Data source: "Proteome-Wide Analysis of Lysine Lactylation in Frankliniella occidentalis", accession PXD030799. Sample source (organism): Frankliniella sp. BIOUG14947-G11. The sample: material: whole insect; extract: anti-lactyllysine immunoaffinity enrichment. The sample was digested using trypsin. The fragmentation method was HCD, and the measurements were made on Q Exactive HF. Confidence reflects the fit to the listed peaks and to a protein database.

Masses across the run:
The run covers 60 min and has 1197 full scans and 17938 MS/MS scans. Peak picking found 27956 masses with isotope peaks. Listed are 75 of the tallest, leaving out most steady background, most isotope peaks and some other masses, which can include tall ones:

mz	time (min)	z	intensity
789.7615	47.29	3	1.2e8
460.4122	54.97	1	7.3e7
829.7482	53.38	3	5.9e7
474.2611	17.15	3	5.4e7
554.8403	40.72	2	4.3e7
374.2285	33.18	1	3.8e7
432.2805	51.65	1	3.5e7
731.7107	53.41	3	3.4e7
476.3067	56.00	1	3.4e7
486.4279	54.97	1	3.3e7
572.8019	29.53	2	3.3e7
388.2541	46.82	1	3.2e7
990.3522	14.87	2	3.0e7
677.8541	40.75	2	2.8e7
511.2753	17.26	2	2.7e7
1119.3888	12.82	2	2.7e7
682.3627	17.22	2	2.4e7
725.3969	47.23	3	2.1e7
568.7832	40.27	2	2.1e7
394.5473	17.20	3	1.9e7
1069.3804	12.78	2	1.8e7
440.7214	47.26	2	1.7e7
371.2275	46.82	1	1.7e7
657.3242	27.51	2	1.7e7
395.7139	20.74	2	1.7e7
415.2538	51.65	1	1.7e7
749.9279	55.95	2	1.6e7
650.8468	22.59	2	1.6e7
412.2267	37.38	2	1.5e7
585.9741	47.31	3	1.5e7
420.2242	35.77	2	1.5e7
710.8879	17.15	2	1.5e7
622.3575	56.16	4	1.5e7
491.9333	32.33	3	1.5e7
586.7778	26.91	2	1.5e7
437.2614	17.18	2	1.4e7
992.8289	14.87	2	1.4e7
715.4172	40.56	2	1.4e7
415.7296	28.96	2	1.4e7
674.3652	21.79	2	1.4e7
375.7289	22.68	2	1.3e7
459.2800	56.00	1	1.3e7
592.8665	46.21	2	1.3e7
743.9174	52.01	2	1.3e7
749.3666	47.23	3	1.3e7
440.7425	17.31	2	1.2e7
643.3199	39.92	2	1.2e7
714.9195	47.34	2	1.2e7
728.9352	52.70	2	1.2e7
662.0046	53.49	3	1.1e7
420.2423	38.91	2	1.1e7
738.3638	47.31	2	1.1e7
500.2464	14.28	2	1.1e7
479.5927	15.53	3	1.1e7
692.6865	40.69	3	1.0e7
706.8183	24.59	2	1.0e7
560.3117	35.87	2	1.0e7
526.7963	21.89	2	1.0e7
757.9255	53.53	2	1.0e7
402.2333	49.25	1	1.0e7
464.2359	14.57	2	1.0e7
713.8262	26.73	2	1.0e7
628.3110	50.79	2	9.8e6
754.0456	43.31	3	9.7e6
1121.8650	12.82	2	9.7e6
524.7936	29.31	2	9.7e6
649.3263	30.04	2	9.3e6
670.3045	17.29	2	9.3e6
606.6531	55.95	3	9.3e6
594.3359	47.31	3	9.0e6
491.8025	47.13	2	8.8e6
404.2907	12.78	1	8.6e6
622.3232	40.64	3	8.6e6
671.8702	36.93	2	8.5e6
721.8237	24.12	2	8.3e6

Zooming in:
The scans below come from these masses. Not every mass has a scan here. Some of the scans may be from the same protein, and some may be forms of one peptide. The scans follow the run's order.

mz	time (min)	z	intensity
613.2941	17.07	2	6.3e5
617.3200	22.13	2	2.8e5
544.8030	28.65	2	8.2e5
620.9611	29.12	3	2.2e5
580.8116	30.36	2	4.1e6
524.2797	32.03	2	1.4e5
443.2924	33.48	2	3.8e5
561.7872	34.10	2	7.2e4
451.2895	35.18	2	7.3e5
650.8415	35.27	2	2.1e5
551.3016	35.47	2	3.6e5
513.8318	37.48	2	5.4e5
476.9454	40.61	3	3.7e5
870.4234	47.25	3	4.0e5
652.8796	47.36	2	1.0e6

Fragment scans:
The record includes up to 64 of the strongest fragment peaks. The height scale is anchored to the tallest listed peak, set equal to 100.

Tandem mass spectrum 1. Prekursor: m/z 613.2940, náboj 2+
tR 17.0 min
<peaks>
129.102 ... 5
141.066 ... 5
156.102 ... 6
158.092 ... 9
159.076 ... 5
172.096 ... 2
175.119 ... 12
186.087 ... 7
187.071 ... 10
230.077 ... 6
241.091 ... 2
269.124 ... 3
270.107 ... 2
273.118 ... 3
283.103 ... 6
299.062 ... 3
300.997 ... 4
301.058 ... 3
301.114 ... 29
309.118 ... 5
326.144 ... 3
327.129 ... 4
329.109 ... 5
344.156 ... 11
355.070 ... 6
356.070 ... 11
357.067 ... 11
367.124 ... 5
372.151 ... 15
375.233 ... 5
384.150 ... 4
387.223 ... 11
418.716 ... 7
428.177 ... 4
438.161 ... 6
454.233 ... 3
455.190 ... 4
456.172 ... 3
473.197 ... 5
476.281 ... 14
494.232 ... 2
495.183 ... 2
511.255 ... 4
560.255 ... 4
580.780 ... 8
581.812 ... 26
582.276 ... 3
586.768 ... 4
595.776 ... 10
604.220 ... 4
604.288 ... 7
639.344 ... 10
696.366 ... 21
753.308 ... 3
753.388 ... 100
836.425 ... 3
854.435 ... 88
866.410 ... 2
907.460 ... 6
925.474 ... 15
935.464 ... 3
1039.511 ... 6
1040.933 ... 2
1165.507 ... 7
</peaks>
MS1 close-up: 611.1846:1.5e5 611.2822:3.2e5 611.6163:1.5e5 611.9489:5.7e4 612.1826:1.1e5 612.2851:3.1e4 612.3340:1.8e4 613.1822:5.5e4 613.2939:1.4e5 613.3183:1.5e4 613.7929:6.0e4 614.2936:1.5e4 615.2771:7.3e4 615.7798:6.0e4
Fragment ions:
753.388 y6
854.435 y7
301.114 b3
696.366 y5
925.474 y8
372.151 b4
476.281 y3
175.119 y1
344.156 a4
187.071 b2
639.344 y4
158.092 y1-NH3
604.288 parent-H2O(2+)
186.087 internal NA
418.716 y7-H2O(2+)
230.077 internal DN
283.103 b3-H2O
1039.511 y9
907.460 y8-H2O
159.076 a2
375.233 y2
473.197 b5
511.255 y9-H2O(2+)
455.190 b5-H2O
454.233 y8-H2O(2+)
273.118 a3
836.425 y7-H2O
456.172 b5-NH3
Peptide: ADNATGGYTK[Lactyl]R 0.90
Source protein: Alpha-crystallin A chain-like (LOC113206544, A0A6J1SGJ6, Frankliniella occidentalis)

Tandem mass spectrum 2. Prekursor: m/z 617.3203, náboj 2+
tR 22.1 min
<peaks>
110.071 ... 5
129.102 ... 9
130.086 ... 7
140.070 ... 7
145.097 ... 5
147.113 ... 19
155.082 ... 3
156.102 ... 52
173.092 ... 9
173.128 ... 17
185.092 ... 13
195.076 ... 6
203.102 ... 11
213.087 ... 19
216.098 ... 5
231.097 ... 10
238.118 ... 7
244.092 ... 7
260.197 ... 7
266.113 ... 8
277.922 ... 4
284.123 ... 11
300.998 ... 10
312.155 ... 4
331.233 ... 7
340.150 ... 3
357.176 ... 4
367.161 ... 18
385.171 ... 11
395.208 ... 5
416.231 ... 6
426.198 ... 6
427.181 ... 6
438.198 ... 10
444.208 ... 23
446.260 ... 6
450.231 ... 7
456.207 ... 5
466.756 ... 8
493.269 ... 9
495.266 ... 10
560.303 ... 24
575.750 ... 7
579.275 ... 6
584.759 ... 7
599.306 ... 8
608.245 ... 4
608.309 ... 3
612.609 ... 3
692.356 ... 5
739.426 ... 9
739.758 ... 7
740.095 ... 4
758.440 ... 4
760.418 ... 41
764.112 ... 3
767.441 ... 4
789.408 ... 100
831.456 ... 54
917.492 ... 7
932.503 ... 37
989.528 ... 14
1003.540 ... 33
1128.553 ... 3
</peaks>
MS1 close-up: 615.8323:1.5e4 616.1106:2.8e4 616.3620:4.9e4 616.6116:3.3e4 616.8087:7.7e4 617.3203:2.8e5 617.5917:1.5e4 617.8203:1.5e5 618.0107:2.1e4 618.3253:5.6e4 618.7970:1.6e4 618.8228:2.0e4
Fragment ions:
831.456 y7
760.418 y6
932.503 y8
1003.540 y9
560.303 y5
213.087 b2-H2O
147.113 y1
203.102 a2
284.123 b3-H2O
385.171 b4-H2O
231.097 b2
173.092 internal TA
493.269 y9-H2O(2+)
129.102 y1-H2O
466.756 y8(2+)
130.086 y1-NH3
331.233 y3
260.197 y2
446.260 y4
416.231 y7(2+)
456.207 b5-H2O
145.097 internal TA-CO
608.309 parent-H2O(2+)
155.082 internal TA-H2O
Peptide: ETATAK[Lactyl]NDALK 0.90
Source protein: ATP-citrate synthase (LOC113209811, A0A6J1SR61, Frankliniella occidentalis)

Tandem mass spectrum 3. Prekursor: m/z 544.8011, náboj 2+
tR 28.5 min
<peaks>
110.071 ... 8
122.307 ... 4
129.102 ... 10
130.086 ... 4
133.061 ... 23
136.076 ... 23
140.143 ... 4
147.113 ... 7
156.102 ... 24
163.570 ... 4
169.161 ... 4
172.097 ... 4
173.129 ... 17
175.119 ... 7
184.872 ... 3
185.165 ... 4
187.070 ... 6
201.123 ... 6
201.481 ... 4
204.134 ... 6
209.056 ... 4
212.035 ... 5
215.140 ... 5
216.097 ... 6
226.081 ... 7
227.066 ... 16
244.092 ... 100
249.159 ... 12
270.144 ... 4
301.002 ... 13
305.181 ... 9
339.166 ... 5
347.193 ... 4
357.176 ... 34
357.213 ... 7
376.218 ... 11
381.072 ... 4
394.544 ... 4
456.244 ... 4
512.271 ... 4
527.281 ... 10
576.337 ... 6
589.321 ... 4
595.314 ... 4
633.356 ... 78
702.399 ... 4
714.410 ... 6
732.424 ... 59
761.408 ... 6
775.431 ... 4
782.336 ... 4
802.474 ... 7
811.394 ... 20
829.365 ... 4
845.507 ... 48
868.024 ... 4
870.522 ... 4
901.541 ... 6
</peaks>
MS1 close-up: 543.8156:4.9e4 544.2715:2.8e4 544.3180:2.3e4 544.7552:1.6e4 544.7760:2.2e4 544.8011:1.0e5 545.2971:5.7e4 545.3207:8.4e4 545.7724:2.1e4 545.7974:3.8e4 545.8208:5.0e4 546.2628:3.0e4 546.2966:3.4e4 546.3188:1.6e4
Fragment ions:
244.092 b2
633.356 y6
732.424 y7
845.507 y8
357.176 b3
227.066 b2-NH3
376.218 y4
129.102 y1-H2O
305.181 y3
357.213 internal VGK[Lactyl]
147.113 y1
226.081 b2-H2O
216.097 a2
204.134 y2
714.410 y7-H2O
576.337 y5
339.166 b3-H2O
456.244 b4
130.086 y1-NH3
Peptide: DQLVGK[Lactyl]ATGK 0.90
Source protein: ATP-citrate synthase (LOC113209811, A0A6J1SR61, Frankliniella occidentalis)

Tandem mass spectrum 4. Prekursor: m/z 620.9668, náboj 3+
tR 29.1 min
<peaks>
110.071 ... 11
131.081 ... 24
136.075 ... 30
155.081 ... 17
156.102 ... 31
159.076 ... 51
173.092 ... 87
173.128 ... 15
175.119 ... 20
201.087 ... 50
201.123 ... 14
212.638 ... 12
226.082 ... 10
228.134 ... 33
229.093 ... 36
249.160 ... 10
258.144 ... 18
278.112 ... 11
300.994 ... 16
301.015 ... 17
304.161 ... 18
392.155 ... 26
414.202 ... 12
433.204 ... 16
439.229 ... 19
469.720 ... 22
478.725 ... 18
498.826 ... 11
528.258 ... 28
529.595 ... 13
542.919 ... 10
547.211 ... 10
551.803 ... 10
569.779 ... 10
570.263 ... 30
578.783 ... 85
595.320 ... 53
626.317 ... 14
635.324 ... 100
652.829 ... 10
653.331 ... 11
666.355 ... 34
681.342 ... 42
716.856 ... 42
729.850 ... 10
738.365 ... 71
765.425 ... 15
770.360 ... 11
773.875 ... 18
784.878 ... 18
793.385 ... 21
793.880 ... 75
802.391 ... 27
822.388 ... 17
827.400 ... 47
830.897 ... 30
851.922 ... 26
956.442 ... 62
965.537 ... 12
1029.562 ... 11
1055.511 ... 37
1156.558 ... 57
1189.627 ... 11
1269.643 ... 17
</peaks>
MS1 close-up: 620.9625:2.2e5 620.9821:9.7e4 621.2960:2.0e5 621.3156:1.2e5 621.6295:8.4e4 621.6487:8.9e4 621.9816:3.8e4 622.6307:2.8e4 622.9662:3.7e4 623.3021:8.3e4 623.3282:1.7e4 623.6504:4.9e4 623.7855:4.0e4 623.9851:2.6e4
Fragment ions:
635.324 y10(2+)
173.092 a2
578.783 y9(2+)
956.442 y7
1156.558 y9
201.087 b2
827.400 y6
716.856 y11(2+)
1055.511 y8
229.093 internal NN
570.263 y4
136.075 immonium Y
830.897 y13(2+)
528.258 y8(2+)
392.155 internal NNY
469.720 y7-H2O(2+)
175.119 y1
304.161 y2
478.725 y7(2+)
773.875 y12(2+)
258.144 internal GK[Lactyl]
1269.643 y10
822.388 y13-NH3(2+)
433.204 y3
173.128 internal TV-CO
201.123 internal TV
626.317 y10-H2O(2+)
414.202 y6(2+)
110.071 immonium H
770.360 b13-H2O(2+)
278.112 internal NY
569.779 y9-H2O(2+)
Peptide: AENNYLTVEGK[Lactyl]HEER 0.85
Source protein: Alpha-crystallin A chain-like (LOC113206544, A0A6J1SGJ6, Frankliniella occidentalis)

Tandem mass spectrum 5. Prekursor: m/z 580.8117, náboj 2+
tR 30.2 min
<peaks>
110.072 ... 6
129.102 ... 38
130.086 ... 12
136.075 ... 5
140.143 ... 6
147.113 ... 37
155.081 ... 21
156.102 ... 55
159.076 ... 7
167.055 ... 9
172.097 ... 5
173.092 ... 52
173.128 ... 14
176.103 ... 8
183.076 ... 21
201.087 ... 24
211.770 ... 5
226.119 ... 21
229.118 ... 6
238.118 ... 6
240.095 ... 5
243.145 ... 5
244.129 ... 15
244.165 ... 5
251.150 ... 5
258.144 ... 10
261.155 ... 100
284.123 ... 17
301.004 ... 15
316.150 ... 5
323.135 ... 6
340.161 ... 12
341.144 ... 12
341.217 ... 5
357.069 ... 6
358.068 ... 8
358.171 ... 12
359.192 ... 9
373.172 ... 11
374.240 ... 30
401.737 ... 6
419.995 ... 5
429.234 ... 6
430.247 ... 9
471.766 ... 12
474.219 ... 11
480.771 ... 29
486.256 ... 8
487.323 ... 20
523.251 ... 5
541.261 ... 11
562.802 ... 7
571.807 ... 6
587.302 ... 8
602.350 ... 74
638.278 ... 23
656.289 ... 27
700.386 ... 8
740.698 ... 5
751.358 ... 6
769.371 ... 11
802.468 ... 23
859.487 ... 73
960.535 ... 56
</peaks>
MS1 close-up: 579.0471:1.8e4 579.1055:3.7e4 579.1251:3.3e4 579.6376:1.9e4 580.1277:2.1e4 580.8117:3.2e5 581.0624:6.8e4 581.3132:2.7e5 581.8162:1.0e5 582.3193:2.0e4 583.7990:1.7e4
Fragment ions:
261.155 y2
602.350 y5
859.487 y7
960.535 y8
173.092 a2
129.102 y1-H2O
147.113 y1
374.240 y3
480.771 y8(2+)
656.289 b6-H2O
201.087 b2
802.468 y6
183.076 b2-H2O
487.323 y4
284.123 b3-H2O
244.129 y2-NH3
130.086 y1-NH3
471.766 y8-H2O(2+)
341.144 b4-H2O
769.371 b7-H2O
474.219 internal TGK[Lactyl]D
373.172 internal GK[Lactyl]D
541.261 b5-H2O
258.144 internal GK[Lactyl]
430.247 y7(2+)
359.192 internal TGK[Lactyl]
486.256 internal GK[Lactyl]DL
159.076 internal TG
429.234 internal K[Lactyl]DL
401.737 y6(2+)
571.807 parent-H2O(2+)
229.118 internal DL
316.150 internal K[Lactyl]D
243.145 y2-H2O
341.217 internal LIN
Peptide: EATGK[Lactyl]DLINK 0.90
Source protein: ATP-citrate synthase (LOC113209811, A0A6J1SR61, Frankliniella occidentalis)

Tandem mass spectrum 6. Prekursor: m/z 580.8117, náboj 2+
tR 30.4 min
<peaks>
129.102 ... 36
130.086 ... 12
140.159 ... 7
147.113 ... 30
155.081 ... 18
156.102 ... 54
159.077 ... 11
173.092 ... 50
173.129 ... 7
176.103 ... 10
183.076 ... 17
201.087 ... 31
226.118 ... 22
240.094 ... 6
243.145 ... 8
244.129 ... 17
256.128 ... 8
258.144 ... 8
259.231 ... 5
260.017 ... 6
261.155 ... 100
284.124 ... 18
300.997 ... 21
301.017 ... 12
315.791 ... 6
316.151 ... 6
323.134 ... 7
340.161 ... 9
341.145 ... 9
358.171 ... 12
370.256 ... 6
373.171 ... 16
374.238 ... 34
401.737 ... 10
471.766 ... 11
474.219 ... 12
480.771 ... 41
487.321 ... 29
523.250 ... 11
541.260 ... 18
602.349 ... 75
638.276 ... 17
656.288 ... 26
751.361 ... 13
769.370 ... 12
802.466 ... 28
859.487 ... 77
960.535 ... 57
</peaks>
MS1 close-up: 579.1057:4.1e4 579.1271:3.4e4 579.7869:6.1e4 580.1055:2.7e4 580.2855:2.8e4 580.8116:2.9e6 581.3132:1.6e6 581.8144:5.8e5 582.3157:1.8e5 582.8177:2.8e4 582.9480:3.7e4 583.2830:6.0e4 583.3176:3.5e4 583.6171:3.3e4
Same precursor as scan 5 and at about the same time. Recurring here: that scan's y3, y4, y5, y6, y6(2+), y7, y8 and y8(2+).
Fragment ions:
261.155 y2
859.487 y7
602.349 y5
960.535 y8
173.092 a2
480.771 y8(2+)
129.102 y1-H2O
374.238 y3
201.087 b2
147.113 y1
487.321 y4
802.466 y6
656.288 b6-H2O
284.124 b3-H2O
541.260 b5-H2O
183.076 b2-H2O
244.129 y2-NH3
373.171 internal GK[Lactyl]D
769.370 b7-H2O
130.086 y1-NH3
474.219 internal TGK[Lactyl]D
159.077 internal TG
471.766 y8-H2O(2+)
401.737 y6(2+)
341.145 b4-H2O
258.144 internal GK[Lactyl]
243.145 y2-H2O
316.151 internal K[Lactyl]D
Peptide: EATGK[Lactyl]DLINK 0.90
Source protein: ATP-citrate synthase (LOC113209811, A0A6J1SR61, Frankliniella occidentalis)

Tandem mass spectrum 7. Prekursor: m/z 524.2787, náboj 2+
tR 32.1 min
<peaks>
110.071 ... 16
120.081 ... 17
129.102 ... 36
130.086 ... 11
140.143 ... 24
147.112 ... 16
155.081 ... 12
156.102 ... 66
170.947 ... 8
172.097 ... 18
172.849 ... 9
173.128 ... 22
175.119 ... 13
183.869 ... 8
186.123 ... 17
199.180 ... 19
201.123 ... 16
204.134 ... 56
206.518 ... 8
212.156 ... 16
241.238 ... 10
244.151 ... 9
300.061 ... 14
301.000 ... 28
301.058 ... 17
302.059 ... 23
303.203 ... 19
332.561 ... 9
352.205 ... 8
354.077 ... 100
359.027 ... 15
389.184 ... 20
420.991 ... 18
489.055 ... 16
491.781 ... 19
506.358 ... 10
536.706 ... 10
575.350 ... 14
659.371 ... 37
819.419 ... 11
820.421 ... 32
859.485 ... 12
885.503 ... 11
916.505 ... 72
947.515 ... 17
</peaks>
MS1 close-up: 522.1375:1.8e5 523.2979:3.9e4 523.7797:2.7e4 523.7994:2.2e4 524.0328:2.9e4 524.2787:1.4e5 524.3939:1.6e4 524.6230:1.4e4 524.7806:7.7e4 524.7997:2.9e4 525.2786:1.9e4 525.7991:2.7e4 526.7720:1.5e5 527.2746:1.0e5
Fragment ions:
916.505 y8
204.134 y2
659.371 y6
129.102 y1-H2O
389.184 b3
303.203 y3
186.123 y2-H2O
147.112 y1
859.485 y7
130.086 y1-NH3
Peptide: MGK[Lactyl]DQLVGK 0.90
Source protein: ATP-citrate synthase (LOC113209811, A0A6J1SR61, Frankliniella occidentalis)

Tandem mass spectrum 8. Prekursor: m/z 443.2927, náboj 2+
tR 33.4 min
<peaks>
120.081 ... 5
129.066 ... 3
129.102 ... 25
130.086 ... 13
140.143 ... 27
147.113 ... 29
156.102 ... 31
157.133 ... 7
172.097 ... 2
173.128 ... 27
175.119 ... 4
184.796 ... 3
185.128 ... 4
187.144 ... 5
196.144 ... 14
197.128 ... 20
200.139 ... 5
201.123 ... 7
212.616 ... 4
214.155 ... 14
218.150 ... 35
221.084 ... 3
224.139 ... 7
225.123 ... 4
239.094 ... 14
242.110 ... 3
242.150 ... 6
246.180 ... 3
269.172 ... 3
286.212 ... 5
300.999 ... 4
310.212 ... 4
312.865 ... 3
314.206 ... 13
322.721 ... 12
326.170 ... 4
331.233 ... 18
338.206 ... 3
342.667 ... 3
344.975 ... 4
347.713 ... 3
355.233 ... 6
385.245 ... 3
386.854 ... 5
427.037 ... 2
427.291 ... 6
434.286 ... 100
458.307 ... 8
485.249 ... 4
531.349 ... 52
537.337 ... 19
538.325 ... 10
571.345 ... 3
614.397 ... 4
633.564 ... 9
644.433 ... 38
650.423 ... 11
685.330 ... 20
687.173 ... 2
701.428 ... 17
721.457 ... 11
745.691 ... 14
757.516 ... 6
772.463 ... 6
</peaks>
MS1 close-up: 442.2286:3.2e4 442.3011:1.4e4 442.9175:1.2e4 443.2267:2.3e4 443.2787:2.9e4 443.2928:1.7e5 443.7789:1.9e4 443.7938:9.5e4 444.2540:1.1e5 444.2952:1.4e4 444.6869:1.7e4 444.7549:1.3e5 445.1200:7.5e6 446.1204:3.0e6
Fragment ions:
434.286 parent-H2O(2+)
531.349 y4
644.433 y5
218.150 y2
147.113 y1
129.102 y1-H2O
537.337 b4-H2O
331.233 y3
214.155 a2
130.086 y1-NH3
314.206 y3-NH3
322.721 y5(2+)
650.423 b5-H2O
721.457 b6-H2O
538.325 b4-NH3
224.139 b2-H2O
201.123 y2-NH3
157.133 internal IA-CO
757.516 y6
242.150 b2
427.291 internal LIK[Lactyl]
355.233 b3
200.139 y2-H2O
225.123 b2-NH3
185.128 internal IA
385.245 internal K[Lactyl]IA
338.206 b3-NH3
269.172 b4-H2O(2+)
Peptide: QLIK[Lactyl]IAK 0.90
Source protein: ATP-citrate synthase (LOC113209811, A0A6J1SR61, Frankliniella occidentalis)

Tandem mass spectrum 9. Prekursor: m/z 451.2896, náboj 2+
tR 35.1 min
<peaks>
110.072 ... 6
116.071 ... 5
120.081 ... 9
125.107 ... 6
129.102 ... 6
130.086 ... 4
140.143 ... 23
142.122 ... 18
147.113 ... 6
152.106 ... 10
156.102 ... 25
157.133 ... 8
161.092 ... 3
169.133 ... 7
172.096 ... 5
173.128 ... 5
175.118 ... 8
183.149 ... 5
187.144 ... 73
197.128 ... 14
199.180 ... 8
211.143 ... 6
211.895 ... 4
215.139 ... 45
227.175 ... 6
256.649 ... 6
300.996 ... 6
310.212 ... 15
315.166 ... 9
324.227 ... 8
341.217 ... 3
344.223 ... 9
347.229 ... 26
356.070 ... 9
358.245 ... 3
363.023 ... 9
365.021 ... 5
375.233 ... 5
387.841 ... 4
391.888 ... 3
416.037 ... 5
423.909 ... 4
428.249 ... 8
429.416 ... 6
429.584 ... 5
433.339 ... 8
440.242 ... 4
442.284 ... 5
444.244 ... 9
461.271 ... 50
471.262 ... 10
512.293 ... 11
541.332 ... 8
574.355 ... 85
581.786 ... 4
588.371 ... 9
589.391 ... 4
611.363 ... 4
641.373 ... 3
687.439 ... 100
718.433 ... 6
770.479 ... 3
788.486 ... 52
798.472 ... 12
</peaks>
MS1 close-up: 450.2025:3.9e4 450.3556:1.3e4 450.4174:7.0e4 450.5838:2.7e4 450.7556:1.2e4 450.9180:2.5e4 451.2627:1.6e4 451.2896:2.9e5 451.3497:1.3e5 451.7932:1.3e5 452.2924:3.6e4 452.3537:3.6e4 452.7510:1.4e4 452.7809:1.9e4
Fragment ions:
687.439 y5
574.355 y4
187.144 a2
788.486 y6
461.271 y3
215.139 b2
347.229 y2
310.212 b3-H2O
197.128 b2-H2O
315.166 internal NK[Lactyl]
344.223 y5(2+)
444.244 y3-NH3
428.249 internal LNK[Lactyl]
199.180 internal IL-CO
541.332 internal ILNK[Lactyl]
129.102 y1-H2O
147.113 y1
227.175 internal IL
442.284 parent-H2O(2+)
130.086 y1-NH3
341.217 internal ILN
770.479 y6-H2O
Peptide: LTILNK[Lactyl]K 0.90
Source protein: ATP-citrate synthase (LOC113209811, A0A6J1SR61, Frankliniella occidentalis)

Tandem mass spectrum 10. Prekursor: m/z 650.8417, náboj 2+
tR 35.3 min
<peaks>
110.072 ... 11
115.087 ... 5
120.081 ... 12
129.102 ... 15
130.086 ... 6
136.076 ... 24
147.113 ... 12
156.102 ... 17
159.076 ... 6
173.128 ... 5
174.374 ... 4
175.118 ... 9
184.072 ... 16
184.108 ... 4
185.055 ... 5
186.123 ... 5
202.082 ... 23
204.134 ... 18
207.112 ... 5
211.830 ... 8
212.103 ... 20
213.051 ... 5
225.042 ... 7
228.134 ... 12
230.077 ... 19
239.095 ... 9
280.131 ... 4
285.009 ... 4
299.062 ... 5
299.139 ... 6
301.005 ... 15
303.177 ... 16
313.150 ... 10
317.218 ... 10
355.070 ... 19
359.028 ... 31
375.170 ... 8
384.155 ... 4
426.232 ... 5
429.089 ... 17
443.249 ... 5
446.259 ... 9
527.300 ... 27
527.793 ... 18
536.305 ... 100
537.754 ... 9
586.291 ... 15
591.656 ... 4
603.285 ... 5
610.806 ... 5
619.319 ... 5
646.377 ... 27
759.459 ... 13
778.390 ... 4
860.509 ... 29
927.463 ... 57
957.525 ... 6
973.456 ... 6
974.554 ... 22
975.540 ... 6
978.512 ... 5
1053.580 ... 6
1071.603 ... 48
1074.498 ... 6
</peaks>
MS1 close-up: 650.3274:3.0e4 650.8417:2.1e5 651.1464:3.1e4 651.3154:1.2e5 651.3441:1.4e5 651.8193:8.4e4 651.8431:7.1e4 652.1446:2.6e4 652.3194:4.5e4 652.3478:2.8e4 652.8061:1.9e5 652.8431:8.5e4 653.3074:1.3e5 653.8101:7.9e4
Fragment ions:
536.305 y9(2+)
1071.603 y9
860.509 y7
646.377 y5
527.300 y9-H2O(2+)
202.082 a2
974.554 y8
212.103 internal PN
230.077 b2
527.793 y9-NH3(2+)
204.134 y2
129.102 y1-H2O
759.459 y6
147.113 y1
317.218 y3
313.150 internal PNT
446.259 y4
130.086 y1-NH3
957.525 y8-NH3
213.051 b2-NH3
443.249 internal IK[Lactyl]E
186.123 y2-H2O
426.232 internal PNTI
184.108 internal PN-CO
Peptide: NDPNTIK[Lactyl]ELGK 0.90
Source protein: Ras-like GTP-binding protein Rho1 isoform X1 (LOC113207028, A0A6J1SDB8, Frankliniella occidentalis)

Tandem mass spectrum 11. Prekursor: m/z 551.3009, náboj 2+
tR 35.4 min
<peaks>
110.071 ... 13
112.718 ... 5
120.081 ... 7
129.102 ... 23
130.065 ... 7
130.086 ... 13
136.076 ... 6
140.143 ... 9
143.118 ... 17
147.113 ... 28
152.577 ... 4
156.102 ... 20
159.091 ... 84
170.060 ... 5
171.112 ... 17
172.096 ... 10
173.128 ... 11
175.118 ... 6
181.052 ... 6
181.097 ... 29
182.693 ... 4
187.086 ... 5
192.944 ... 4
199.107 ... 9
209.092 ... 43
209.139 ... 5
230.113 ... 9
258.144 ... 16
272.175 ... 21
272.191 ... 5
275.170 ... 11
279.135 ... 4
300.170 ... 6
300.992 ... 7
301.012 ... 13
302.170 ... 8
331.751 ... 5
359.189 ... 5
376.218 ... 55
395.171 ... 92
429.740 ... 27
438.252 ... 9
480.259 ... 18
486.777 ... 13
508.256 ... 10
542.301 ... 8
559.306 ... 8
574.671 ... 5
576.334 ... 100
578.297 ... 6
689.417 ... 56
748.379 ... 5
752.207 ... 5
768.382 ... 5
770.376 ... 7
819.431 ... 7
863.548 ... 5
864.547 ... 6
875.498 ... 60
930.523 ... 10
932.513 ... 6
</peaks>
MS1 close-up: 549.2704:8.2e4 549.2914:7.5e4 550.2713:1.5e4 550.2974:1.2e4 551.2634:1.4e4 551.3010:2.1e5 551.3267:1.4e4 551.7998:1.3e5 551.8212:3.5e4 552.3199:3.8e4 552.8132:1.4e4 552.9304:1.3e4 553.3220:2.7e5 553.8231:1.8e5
Fragment ions:
576.334 y4
395.171 b3-H2O
159.091 immonium W
875.498 y6
689.417 y5
376.218 y3
209.092 b2-H2O
147.113 y1
429.740 y6-NH3(2+)
129.102 y1-H2O
272.175 internal WL-CO
258.144 y2-NH3
486.777 y7(2+)
130.086 y1-NH3
275.170 y2
508.256 b4-H2O
230.113 internal TQ
438.252 y6(2+)
199.107 a2
559.306 y4-NH3
302.170 internal K[Lactyl]T
300.170 internal WL
359.189 y3-NH3
Peptide: EPWLK[Lactyl]TQK 0.90
Source protein: ATP-citrate synthase (LOC113209811, A0A6J1SR61, Frankliniella occidentalis)

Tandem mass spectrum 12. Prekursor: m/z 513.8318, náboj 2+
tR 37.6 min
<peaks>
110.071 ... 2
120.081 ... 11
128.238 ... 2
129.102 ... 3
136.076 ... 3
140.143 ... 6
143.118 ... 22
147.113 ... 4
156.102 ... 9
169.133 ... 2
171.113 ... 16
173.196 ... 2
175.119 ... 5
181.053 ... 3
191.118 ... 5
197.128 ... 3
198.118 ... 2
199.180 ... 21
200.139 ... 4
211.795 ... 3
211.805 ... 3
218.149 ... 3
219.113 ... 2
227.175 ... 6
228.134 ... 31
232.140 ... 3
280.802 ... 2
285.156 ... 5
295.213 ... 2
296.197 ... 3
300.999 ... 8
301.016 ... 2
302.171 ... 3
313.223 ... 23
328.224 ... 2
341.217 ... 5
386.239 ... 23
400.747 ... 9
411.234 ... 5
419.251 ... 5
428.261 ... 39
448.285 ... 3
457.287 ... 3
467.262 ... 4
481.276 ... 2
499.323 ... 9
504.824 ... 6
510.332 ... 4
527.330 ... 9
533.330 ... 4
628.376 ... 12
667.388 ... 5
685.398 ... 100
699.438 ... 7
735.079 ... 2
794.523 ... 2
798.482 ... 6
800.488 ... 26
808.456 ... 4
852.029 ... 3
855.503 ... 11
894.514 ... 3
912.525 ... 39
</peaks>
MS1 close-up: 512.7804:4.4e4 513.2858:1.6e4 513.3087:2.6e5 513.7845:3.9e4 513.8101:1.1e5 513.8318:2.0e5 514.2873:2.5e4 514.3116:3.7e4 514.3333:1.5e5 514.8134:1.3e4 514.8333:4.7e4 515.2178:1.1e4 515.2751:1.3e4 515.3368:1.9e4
Fragment ions:
800.488 y7
386.239 y4
199.180 a2
499.323 y5
400.747 y7(2+)
699.438 y6
504.824 parent-H2O(2+)
227.175 b2
147.113 y1
200.139 y2-H2O
510.332 b4-H2O
448.285 y8-H2O(2+)
457.287 y8(2+)
129.102 y1-H2O
218.149 y2
328.224 b3
Peptide: LLTK[Lactyl]IPAAK 0.45 or LLTK[Lactyl]LPAAK 0.45
Source protein: ATP-citrate synthase (LOC113209811, A0A6J1SR61, Frankliniella occidentalis)

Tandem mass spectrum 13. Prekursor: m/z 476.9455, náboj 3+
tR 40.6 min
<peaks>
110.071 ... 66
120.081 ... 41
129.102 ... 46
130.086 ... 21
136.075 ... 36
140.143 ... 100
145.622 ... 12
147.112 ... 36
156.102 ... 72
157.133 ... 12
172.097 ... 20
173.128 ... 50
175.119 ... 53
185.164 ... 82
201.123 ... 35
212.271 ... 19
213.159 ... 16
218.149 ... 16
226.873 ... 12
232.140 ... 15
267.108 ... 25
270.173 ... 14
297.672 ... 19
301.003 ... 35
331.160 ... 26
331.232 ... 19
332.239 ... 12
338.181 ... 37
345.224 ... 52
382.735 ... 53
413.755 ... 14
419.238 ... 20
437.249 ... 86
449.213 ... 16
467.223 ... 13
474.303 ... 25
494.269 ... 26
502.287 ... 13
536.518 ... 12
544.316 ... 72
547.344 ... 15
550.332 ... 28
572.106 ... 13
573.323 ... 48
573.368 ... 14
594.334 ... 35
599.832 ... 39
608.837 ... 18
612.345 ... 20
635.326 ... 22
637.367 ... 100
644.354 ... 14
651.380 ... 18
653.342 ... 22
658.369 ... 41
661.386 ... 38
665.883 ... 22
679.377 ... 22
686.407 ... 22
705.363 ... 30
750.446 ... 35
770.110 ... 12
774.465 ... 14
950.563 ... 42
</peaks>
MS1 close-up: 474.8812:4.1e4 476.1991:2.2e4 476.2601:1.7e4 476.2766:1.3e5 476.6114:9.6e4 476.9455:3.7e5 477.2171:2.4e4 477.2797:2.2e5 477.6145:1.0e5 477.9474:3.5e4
Fragment ions:
637.367 y5
437.249 y3
185.164 a2
544.316 y8(2+)
110.071 immonium H
175.119 y1
950.563 y7
658.369 y10(2+)
599.832 y9-H2O(2+)
136.075 immonium Y
750.446 y6
550.332 y4
679.377 b5
419.238 y3-H2O
608.837 y9(2+)
651.380 a5
449.213 internal EHK[Lactyl]-H2O
213.159 b2
467.223 internal EHK[Lactyl]
Peptide: LVEHK[Lactyl]ISLYVR 0.90
Source protein: ATP-citrate synthase (LOC113209811, A0A6J1SR61, Frankliniella occidentalis)

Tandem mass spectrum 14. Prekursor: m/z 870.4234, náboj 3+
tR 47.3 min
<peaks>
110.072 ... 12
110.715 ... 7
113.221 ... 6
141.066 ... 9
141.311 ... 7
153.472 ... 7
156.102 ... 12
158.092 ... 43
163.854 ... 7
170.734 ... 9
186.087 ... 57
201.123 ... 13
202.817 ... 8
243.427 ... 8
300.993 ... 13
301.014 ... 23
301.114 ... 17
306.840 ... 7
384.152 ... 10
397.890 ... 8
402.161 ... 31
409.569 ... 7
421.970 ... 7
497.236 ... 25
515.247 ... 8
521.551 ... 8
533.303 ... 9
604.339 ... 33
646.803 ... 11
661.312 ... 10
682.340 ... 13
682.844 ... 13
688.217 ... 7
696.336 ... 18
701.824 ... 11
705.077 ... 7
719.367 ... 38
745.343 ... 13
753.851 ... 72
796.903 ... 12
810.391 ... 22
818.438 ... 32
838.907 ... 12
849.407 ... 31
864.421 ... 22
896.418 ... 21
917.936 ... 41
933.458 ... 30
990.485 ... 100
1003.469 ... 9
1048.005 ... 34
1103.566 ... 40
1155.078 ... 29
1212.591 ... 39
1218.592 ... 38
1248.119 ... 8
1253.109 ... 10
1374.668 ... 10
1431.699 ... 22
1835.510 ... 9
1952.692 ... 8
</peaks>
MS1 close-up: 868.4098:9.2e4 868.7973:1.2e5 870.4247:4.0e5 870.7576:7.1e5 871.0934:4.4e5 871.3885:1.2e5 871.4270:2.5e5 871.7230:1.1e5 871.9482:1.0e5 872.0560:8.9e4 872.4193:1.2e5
Fragment ions:
990.485 y9
753.851 b14(2+)
186.087 b2
158.092 a2
917.936 y17(2+)
1103.566 y10
1212.591 y22(2+)
719.367 y6
1218.592 y11
1048.005 y19(2+)
604.339 y5
818.438 y7
849.407 y16(2+)
402.161 b4
933.458 y8
1155.078 y21(2+)
497.236 b5-H2O
810.391 b15(2+)
864.421 parent-H2O(3+)
1431.699 y14
896.418 b17(2+)
696.336 b13(2+)
301.114 b3
745.343 b14-NH3(2+)
110.072 immonium H
838.907 b16(2+)
646.803 b12(2+)
384.152 b4-H2O
1003.469 b19(2+)
533.303 y4
515.247 b5
1248.119 y23(2+)
Peptide: NADTILFHHEGGVDIGDVDAK[Lactyl]ASR 0.90
Source protein: ATP-citrate synthase (LOC113209811, A0A6J1SR61, Frankliniella occidentalis)

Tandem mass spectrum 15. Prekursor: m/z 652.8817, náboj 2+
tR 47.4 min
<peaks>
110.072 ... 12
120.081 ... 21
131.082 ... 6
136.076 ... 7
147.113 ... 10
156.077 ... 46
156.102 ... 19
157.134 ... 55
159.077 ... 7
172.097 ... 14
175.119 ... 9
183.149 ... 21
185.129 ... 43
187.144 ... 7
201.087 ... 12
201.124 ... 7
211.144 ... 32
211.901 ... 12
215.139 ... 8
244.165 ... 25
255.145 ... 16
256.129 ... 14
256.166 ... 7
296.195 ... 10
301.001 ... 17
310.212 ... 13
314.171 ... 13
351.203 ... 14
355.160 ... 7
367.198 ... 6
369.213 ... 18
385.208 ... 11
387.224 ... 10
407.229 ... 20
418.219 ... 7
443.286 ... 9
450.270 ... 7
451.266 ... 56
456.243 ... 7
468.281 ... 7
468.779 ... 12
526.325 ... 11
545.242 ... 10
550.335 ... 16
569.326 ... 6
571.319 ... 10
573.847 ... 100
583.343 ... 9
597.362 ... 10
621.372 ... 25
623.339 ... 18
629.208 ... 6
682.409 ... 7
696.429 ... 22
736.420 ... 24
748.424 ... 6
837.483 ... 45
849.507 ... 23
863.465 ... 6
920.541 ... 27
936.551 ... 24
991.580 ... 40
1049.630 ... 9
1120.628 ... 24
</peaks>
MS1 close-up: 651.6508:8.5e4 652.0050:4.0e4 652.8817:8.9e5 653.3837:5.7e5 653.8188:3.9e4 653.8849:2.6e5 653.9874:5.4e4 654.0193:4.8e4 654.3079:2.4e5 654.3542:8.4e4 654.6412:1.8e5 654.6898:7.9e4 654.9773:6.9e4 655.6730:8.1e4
Fragment ions:
157.134 a2
185.129 b2
621.372 y5
1120.628 y9
314.171 b3
385.208 b4
175.119 y1
136.076 immonium Y
367.198 b4-H2O
Peptide: LAEAK[Lactyl]VLYGLR 0.65
Source protein: Uncharacterized protein LOC113214187 (LOC113214187, A0A9C6U1S4, Frankliniella occidentalis), if the peptide is right

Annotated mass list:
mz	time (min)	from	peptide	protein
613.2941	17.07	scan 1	ADNATGGYTK[Lactyl]R	Alpha-crystallin A chain-like (A0A6J1SGJ6)
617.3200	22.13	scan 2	ETATAK[Lactyl]NDALK	ATP-citrate synthase (A0A6J1SR61)
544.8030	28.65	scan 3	DQLVGK[Lactyl]ATGK	ATP-citrate synthase (A0A6J1SR61)
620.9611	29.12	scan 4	AENNYLTVEGK[Lactyl]HEER	Alpha-crystallin A chain-like (A0A6J1SGJ6)
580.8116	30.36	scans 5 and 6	EATGK[Lactyl]DLINK	ATP-citrate synthase (A0A6J1SR61)
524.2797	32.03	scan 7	MGK[Lactyl]DQLVGK	ATP-citrate synthase (A0A6J1SR61)
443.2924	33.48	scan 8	QLIK[Lactyl]IAK	ATP-citrate synthase (A0A6J1SR61)
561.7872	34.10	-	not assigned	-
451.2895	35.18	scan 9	LTILNK[Lactyl]K	ATP-citrate synthase (A0A6J1SR61)
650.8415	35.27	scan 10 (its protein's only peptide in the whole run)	NDPNTIK[Lactyl]ELGK	Ras-like GTP-binding protein Rho1 isoform X1 (A0A6J1SDB8) (rests on one peptide)
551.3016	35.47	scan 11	EPWLK[Lactyl]TQK	ATP-citrate synthase (A0A6J1SR61)
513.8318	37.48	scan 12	LLTK[Lactyl]IPAAK (I or L uncertain)	ATP-citrate synthase (A0A6J1SR61)
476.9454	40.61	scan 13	LVEHK[Lactyl]ISLYVR	ATP-citrate synthase (A0A6J1SR61)
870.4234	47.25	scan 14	NADTILFHHEGGVDIGDVDAK[Lactyl]ASR	ATP-citrate synthase (A0A6J1SR61)
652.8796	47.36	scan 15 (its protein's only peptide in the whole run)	LAEAK[Lactyl]VLYGLR (uncertain)	Uncharacterized protein LOC113214187 (A0A9C6U1S4), if the peptide is right (rests on one peptide)

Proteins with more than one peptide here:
- Scans 1 and 4: 2 peptides of Alpha-crystallin A chain-like (LOC113206544, A0A6J1SGJ6, Frankliniella occidentalis). These scans cover residues 86-111 of its 174 residues.
- Scans 2, 3, 5, 6, 7, 8, 9, 11, 12, 13 and 14: 10 peptides of ATP-citrate synthase (LOC113209811, A0A6J1SR61, Frankliniella occidentalis). These scans cover residues 8-17, 46-53, 88-100, 127-150, 170-178, 267-273, 369-379, 603-609 and 765-775 of its 1095 residues.